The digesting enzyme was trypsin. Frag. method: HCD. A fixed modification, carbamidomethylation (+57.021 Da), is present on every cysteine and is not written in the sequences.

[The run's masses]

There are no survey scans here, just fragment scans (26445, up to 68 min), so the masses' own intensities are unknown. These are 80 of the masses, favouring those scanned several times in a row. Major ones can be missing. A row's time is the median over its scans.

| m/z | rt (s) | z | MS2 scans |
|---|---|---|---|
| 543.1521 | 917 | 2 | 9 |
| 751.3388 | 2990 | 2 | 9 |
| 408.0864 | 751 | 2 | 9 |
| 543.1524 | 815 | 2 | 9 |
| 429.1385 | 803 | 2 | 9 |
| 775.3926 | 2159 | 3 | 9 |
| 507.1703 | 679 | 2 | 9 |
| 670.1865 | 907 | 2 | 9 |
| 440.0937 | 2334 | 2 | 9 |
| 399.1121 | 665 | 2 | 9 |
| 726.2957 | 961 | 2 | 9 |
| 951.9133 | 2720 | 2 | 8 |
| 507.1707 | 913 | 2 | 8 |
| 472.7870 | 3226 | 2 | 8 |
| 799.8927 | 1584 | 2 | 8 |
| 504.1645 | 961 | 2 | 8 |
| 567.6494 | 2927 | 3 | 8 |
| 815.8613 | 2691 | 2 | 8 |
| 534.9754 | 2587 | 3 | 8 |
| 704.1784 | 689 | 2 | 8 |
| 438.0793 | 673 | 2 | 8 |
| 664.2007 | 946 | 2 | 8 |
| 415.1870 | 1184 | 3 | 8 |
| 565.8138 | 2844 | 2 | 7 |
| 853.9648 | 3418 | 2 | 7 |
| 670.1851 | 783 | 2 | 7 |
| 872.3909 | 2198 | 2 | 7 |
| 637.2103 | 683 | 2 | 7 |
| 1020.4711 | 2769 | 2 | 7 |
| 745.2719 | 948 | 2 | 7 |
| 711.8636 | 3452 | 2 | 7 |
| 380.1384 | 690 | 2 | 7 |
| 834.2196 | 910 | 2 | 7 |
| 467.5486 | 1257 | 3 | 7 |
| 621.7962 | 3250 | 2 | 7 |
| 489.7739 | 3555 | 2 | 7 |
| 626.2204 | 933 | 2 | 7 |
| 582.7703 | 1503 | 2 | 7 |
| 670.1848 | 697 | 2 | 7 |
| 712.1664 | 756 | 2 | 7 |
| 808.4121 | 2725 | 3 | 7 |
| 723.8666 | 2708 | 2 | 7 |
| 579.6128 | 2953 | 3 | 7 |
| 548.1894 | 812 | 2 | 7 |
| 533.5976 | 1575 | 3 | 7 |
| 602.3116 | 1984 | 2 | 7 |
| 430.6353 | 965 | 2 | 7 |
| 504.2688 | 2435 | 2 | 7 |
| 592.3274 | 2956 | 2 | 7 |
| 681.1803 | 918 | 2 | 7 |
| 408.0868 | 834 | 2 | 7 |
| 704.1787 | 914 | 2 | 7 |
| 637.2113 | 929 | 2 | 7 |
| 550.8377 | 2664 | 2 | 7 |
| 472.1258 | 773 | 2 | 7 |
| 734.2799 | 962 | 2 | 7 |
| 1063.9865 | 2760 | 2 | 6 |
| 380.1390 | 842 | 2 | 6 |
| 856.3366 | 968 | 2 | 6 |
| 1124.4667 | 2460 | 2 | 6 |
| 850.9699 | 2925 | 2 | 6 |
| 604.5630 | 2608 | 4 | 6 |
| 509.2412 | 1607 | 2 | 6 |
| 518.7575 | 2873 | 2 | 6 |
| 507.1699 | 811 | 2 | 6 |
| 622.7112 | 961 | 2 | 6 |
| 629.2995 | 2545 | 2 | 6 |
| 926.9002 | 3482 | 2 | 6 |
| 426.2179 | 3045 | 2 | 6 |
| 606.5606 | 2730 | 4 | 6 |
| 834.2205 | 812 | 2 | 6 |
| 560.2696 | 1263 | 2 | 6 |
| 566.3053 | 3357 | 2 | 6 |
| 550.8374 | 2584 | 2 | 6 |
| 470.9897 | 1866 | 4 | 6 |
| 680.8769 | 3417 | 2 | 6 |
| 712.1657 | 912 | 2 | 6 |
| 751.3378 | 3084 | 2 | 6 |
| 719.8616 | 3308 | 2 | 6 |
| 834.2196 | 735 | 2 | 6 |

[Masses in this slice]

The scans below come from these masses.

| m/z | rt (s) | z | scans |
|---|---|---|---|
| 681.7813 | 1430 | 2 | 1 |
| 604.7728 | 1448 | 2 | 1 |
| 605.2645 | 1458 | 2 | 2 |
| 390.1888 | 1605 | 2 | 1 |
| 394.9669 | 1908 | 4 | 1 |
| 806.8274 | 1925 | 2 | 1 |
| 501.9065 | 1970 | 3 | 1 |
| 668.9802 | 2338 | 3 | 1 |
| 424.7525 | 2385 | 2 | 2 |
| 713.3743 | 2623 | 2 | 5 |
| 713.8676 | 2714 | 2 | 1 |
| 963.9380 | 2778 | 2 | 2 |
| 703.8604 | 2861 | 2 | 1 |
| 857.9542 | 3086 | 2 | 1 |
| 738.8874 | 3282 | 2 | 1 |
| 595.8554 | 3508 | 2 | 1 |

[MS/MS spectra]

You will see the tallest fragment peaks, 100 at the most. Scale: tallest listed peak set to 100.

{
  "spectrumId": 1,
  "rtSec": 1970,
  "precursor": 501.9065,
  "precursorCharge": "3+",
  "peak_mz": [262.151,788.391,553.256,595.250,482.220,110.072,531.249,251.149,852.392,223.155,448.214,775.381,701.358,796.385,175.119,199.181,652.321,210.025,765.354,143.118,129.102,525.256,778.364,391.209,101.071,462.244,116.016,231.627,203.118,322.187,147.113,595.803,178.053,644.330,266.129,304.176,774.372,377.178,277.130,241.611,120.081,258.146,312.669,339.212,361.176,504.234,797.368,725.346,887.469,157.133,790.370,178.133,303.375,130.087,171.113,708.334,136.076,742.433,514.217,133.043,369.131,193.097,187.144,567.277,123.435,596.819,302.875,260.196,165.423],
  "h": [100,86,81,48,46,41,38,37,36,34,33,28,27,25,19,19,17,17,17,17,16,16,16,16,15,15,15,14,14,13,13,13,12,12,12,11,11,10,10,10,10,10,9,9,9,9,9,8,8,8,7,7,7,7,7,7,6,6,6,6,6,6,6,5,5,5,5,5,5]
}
Best hit: HIACAVSGLM[+15.9949]ADSR (0.99)
Ion assignments:
110.072	immonium H
133.043	immonium C(cam)
143.118	internal-AV-CO
171.113	internal-AV
175.119	y1
223.155	a2
241.611	b4++
251.149	b2
258.146	internal-AVS
262.151	y2
277.130	b5++
304.176	b3-H2O
322.187	b3
361.176	b7-H2O++
377.178	y3
448.214	y4
482.220	b4
525.256	a5
531.249	y5-CH4SO
553.256	b5
595.250	y5
652.321	b6
701.358	y7-CH4SO
708.334	y6
765.354	y7
778.364	b8-H2O
788.391	y8-CH4SO
796.385	b8
852.392	y8

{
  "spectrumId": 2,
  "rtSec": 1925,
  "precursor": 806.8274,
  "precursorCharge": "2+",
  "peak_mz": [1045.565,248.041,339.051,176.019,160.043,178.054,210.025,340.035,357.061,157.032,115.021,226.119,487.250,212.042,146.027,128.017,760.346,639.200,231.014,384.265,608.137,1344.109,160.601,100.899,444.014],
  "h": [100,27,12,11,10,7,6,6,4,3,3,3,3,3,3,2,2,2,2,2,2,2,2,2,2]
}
Best hit: unassigned

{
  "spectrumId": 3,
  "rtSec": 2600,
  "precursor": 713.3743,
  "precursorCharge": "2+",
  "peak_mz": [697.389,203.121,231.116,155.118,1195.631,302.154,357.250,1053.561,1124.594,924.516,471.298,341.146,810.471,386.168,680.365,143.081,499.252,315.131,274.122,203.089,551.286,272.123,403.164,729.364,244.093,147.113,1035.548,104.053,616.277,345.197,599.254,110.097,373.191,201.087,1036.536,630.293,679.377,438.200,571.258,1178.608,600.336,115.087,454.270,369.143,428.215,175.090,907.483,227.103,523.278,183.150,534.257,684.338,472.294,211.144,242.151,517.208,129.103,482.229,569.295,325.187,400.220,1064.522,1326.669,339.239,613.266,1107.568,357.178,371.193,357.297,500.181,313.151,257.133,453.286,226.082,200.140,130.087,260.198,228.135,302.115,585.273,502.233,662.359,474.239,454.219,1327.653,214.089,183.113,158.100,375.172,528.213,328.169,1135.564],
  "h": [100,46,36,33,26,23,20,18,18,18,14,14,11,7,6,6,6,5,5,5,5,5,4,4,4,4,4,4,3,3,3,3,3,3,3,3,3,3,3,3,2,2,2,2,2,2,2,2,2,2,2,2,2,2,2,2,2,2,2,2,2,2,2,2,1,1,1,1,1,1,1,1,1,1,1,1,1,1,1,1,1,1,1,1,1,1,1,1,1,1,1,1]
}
Best hit: VMAAENIPENPLK (0.99)
Ion assignments:
104.053	immonium M
115.087	internal-AA-CO
129.103	y1-H2O
130.087	y1-NH3
143.081	internal-AA
147.113	y1
183.150	internal-IP-CO
200.140	internal-NI-CO
201.087	internal-AE
203.121	a2
211.144	internal-IP
226.082	internal-EN-H2O
227.103	internal-PE
228.135	internal-NI
231.116	b2
244.093	internal-EN
260.198	y2
272.123	internal-AAE
274.122	internal-MAA
302.154	b3
315.131	internal-AEN
325.187	internal-NIP
339.239	y3-H2O
341.146	internal-PEN
345.197	a4
357.178	internal-ENI
357.250	y3
373.191	b4
386.168	internal-AAEN
403.164	internal-MAAE
428.215	internal-AENI
438.200	internal-PENP
453.286	y4-H2O
454.270	y4-NH3
471.298	y4
474.239	a5
502.233	b5
551.286	internal-PENPL
599.254	b6-NH3
600.336	y5
616.277	b6
679.377	y6-H2O
680.365	y6-NH3
697.389	y6
729.364	b7
810.471	y7
907.483	y8-NH3
924.516	y8
1035.548	y9-H2O
1036.536	y9-NH3
1053.561	y9
1107.568	y10-NH3
1124.594	y10
1178.608	y11-NH3
1195.631	y11
1326.669	y12

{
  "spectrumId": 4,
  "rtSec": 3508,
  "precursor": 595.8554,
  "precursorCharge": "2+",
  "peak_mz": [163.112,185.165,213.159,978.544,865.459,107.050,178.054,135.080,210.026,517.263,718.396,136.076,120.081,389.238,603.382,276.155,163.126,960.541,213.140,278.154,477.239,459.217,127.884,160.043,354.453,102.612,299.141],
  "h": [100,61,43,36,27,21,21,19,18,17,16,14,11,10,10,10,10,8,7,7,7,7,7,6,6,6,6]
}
Best hit: IVLFDTLLEK (0.50); or IVLFDTLIEK (0.50)
I/L variants: identical fragment masses.
Ion assignments (best match):
120.081	immonium F
185.165	a2
213.159	b2
276.155	y2
389.238	y3
718.396	y6
865.459	y7
960.541	y8-H2O
978.544	y8

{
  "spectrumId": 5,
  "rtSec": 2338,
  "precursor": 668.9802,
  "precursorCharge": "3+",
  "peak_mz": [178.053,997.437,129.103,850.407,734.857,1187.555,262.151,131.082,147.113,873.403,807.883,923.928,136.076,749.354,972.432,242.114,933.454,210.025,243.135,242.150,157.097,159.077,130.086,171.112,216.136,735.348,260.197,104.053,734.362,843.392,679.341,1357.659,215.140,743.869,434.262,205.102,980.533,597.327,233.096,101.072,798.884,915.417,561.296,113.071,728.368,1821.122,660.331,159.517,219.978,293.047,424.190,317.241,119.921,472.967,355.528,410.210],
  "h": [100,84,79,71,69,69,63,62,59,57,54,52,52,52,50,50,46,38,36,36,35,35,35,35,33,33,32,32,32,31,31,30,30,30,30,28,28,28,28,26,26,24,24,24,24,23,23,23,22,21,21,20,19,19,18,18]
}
Best hit: ASTMEQGISKEDMYSSLK (0.99)
Ion assignments:
101.072	immonium Q
104.053	immonium M
129.103	y1-H2O
130.086	y1-NH3
131.082	a2
136.076	immonium Y
147.113	y1
159.077	b2
171.112	internal-GI
205.102	internal-TM-CO
216.136	internal-SK
233.096	internal-TM
242.114	b3-H2O
260.197	y2
434.262	y4
597.327	y5
679.341	y12++
728.368	y6
734.362	y13-H2O++
734.857	y13-NH3++
798.884	y14-H2O++
807.883	y14++
843.392	y7
873.403	y15++
915.417	y16-NH3++
923.928	y16++
972.432	y8
1187.555	y10
1357.659	y12

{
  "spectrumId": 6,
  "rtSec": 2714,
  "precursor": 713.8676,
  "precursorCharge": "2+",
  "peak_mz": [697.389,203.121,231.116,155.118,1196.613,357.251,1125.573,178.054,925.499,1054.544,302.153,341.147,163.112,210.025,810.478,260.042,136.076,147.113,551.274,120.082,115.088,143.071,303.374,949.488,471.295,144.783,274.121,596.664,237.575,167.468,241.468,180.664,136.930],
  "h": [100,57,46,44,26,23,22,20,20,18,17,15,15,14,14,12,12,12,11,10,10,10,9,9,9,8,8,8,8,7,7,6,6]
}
Against scan 3, this peptide measures about 0.99 Da heavier. Recurring here: scan 3's b2, b3, y1, y3, y4, y6 and y7. Moved by the same mass: that scan's y8 to 925.499, y9 to 1054.544, y10 to 1125.573, y11 to 1196.613.
Best hit: VMAAEN[+0.9840]IPENPLK (0.99)
Ion assignments:
147.113	y1
203.121	a2
231.116	b2
274.121	internal-MAA
302.153	b3
341.147	internal-PEN
357.251	y3
471.295	y4
697.389	y6
810.478	y7
925.499	y8
1054.544	y9
1125.573	y10
1196.613	y11

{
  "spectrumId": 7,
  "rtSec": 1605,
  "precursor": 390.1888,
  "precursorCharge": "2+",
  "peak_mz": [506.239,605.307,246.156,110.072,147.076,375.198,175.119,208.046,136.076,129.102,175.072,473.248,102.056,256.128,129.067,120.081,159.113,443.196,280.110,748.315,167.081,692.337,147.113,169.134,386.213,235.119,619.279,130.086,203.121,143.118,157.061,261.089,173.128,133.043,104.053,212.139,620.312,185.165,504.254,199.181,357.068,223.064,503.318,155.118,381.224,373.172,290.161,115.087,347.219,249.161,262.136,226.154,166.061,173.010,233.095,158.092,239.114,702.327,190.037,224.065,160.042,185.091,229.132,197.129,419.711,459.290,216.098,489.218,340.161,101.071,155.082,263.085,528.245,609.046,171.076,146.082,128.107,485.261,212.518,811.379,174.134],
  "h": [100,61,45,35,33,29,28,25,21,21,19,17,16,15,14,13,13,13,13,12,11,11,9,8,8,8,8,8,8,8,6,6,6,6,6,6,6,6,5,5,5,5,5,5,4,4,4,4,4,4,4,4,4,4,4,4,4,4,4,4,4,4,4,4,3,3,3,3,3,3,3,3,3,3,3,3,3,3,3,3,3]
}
Best hit: SSVMEAR (0.98)
Ion assignments:
102.056	immonium E
104.053	immonium M
147.076	a2
157.061	b2-H2O
158.092	y1-NH3
175.072	b2
175.119	y1
229.132	y2-NH3
233.095	internal-ME-CO
246.156	y2
256.128	b3-H2O
261.089	internal-ME
375.198	y3
489.218	y4-NH3
506.239	y4
605.307	y5
692.337	y6

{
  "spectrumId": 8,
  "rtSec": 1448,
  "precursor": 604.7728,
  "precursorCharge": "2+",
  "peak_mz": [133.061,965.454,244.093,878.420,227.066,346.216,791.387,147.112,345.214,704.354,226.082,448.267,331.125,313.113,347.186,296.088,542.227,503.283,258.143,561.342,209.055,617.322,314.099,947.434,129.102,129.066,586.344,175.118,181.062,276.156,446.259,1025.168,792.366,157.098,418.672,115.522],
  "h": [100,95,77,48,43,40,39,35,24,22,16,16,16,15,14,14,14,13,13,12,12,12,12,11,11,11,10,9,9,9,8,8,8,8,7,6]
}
Best hit: DQSSSSNGVAEK (0.99)
Ion assignments:
129.102	y1-H2O
147.112	y1
157.098	internal-GV
226.082	b2-H2O
227.066	b2-NH3
244.093	b2
258.143	y2-H2O
276.156	y2
313.113	b3-H2O
314.099	b3-NH3
331.125	b3
446.259	y4
503.283	y5
617.322	y6
704.354	y7
791.387	y8
878.420	y9
947.434	y10-H2O
965.454	y10

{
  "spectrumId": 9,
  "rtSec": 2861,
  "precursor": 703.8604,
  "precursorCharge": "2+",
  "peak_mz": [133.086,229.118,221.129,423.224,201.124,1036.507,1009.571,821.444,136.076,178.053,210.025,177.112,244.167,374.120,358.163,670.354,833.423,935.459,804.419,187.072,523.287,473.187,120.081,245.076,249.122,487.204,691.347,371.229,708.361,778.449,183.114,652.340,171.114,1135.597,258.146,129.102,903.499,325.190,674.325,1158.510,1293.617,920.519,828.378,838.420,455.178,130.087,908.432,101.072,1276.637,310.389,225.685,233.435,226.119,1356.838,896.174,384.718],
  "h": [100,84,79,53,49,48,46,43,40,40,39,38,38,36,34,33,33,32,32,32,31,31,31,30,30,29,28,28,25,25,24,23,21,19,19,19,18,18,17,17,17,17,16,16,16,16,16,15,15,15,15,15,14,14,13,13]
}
Best hit: IDEEVIQR[+0.9840]FEK (0.99)
Ion assignments:
101.072	immonium Q
120.081	immonium F
129.102	y1-H2O
130.087	y1-NH3
201.124	a2
229.118	b2
258.146	y2-H2O
358.163	b3
374.120	internal-DEE
423.224	y3
473.187	internal-DEEV
487.204	b4
691.347	y5-NH3
708.361	y5
804.419	y6-NH3
821.444	y6
903.499	y7-NH3
920.519	y7
1293.617	y10

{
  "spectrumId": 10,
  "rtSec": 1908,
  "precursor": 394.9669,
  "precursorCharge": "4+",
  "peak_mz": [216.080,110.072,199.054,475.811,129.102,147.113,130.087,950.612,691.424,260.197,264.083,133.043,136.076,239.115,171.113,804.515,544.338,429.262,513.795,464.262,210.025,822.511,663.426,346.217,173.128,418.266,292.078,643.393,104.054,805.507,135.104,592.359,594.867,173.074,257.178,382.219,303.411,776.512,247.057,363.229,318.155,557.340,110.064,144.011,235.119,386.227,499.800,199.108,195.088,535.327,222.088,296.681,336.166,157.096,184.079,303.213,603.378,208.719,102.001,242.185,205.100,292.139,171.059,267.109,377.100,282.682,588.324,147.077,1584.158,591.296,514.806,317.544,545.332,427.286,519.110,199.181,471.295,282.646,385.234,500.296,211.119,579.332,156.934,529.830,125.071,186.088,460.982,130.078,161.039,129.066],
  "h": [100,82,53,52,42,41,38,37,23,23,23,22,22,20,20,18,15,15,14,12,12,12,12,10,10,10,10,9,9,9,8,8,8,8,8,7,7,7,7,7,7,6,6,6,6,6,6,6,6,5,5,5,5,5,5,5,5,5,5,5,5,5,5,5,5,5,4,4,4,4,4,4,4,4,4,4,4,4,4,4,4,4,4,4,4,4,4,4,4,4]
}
Best hit: CMPTHPQRPLVLK (0.99)
Ion assignments:
104.054	immonium M
110.072	immonium H
129.102	y1-H2O
130.087	y1-NH3
133.043	a1
147.113	y1
242.185	y2-H2O
260.197	y2
264.083	a2
292.078	b2
317.544	y8+++
318.155	internal-PTH-H2O
336.166	internal-PTH
363.229	y9+++
382.219	internal-PQR
427.286	y7++
429.262	y11+++
475.811	y8++
544.338	y9++
592.359	internal-PQRPL
594.867	y10++
643.393	y11++
691.424	internal-PQRPLV
950.612	y8

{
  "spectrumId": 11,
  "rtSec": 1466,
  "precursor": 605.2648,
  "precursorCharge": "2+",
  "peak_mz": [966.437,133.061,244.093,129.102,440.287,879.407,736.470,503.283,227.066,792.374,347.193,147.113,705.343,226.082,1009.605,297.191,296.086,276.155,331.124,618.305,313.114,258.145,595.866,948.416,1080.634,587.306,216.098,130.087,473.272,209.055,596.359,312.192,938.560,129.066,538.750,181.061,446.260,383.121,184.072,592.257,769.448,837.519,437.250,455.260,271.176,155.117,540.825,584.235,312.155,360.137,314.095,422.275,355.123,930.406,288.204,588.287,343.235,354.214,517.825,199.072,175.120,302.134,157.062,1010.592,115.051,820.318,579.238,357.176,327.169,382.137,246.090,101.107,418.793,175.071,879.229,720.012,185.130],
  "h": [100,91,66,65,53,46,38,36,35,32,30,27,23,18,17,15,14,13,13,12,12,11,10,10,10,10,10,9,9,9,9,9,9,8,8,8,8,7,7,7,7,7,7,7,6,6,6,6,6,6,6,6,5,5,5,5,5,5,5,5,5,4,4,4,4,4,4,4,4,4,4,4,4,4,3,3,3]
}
Compared with scan 8, this peptide measures about 0.98 Da heavier. Shared peaks include scan 8's b2, b3, y1, y2, y4 and y5. Shifted by that mass: that scan's y6 to 618.305, y7 to 705.343, y8 to 792.374, y9 to 879.407, y10 to 966.437.
Best hit: DQSSSSN[+0.9840]GVAEK (0.99)
Ion assignments:
101.107	immonium K
129.102	y1-H2O
130.087	y1-NH3
147.113	y1
157.062	internal-SS-H2O
175.071	internal-SS
216.098	a2
226.082	b2-H2O
227.066	b2-NH3
244.093	b2
258.145	y2-H2O
276.155	y2
313.114	b3-H2O
314.095	b3-NH3
331.124	b3
347.193	y3
357.176	internal-GVAE
446.260	y4
503.283	y5
538.750	y11-H2O++
618.305	y6
705.343	y7
792.374	y8
879.407	y9
966.437	y10

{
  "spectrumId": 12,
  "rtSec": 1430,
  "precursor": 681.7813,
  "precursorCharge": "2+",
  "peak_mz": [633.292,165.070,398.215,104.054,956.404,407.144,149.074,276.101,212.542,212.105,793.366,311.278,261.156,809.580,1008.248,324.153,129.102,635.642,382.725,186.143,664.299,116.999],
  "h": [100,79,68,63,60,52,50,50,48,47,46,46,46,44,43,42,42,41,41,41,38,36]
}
Best hit: M[+15.9949]QMYEHEHNK (0.99)
Ion assignments:
104.054	immonium M
129.102	y1-H2O
212.105	b2-CH4SO
261.156	y2
276.101	b2
324.153	y5-NH3++
398.215	y3
407.144	b3
793.366	y6
956.404	y7

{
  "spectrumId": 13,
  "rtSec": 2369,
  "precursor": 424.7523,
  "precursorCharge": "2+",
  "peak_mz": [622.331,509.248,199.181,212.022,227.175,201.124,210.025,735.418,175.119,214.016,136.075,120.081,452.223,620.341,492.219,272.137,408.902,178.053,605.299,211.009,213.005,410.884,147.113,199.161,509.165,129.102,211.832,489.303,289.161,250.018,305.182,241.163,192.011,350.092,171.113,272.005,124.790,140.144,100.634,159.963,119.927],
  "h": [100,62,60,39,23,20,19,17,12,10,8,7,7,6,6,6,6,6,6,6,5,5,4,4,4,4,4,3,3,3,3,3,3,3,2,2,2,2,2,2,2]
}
Best hit: LLIGYNR (0.40); or IIIGYNR (0.40); or ILIGYNR (0.15)
I/L variants: identical fragment masses.
Ion assignments (best match):
136.075	immonium Y
171.113	internal-IG
175.119	y1
199.181	a2
227.175	b2
272.137	y2-NH3
289.161	y2
452.223	y3
492.219	y4-NH3
509.248	y4
605.299	y5-NH3
622.331	y5
735.418	y6

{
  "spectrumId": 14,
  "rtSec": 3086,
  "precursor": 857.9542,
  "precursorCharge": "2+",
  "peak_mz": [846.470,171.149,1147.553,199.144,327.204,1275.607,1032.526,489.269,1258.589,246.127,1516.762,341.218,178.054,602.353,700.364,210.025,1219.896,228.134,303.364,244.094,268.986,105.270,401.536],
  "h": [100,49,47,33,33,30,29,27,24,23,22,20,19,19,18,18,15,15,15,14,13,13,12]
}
Best hit: VVAGIQDGEPFLGAVDK (0.99)
Ion assignments:
171.149	a2
199.144	b2
228.134	internal-VAG
244.094	internal-QD
327.204	b4
341.218	internal-VAGI
489.269	y5
602.353	y6
846.470	y8
1032.526	y10
1147.553	y11
1258.589	y12-NH3
1275.607	y12
1516.762	y15

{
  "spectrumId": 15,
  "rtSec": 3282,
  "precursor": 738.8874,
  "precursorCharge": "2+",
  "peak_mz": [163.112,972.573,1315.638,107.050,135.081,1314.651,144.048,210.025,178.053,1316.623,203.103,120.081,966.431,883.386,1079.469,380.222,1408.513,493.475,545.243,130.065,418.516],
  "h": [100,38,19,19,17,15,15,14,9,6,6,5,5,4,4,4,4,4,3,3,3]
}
Best hit: no reliable match

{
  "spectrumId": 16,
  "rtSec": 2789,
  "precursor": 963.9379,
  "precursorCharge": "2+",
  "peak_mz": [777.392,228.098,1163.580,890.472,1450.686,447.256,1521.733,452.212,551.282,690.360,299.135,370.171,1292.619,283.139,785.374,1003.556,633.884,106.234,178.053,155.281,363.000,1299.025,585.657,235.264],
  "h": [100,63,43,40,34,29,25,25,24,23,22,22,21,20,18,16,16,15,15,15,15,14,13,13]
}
Best hit: unknown

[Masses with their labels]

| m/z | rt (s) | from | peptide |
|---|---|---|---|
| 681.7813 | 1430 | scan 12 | M[+15.9949]QMYEHEHNK |
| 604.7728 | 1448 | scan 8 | DQSSSSNGVAEK |
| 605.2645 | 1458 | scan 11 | DQSSSSN[+0.9840]GVAEK |
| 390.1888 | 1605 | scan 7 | SSVMEAR |
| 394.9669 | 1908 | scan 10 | CMPTHPQRPLVLK |
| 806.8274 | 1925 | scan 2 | no label |
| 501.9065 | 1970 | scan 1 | HIACAVSGLM[+15.9949]ADSR |
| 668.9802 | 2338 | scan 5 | ASTMEQGISKEDMYSSLK |
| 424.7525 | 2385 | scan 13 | LLIGYNR (I or L uncertain) |
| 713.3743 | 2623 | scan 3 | VMAAENIPENPLK |
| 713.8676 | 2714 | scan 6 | VMAAEN[+0.9840]IPENPLK |
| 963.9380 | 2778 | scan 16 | no label |
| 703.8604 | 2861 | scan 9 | IDEEVIQR[+0.9840]FEK |
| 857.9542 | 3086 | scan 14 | VVAGIQDGEPFLGAVDK |
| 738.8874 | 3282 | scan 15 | no label |
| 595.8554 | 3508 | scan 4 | IVLFDTLLEK (I or L uncertain) |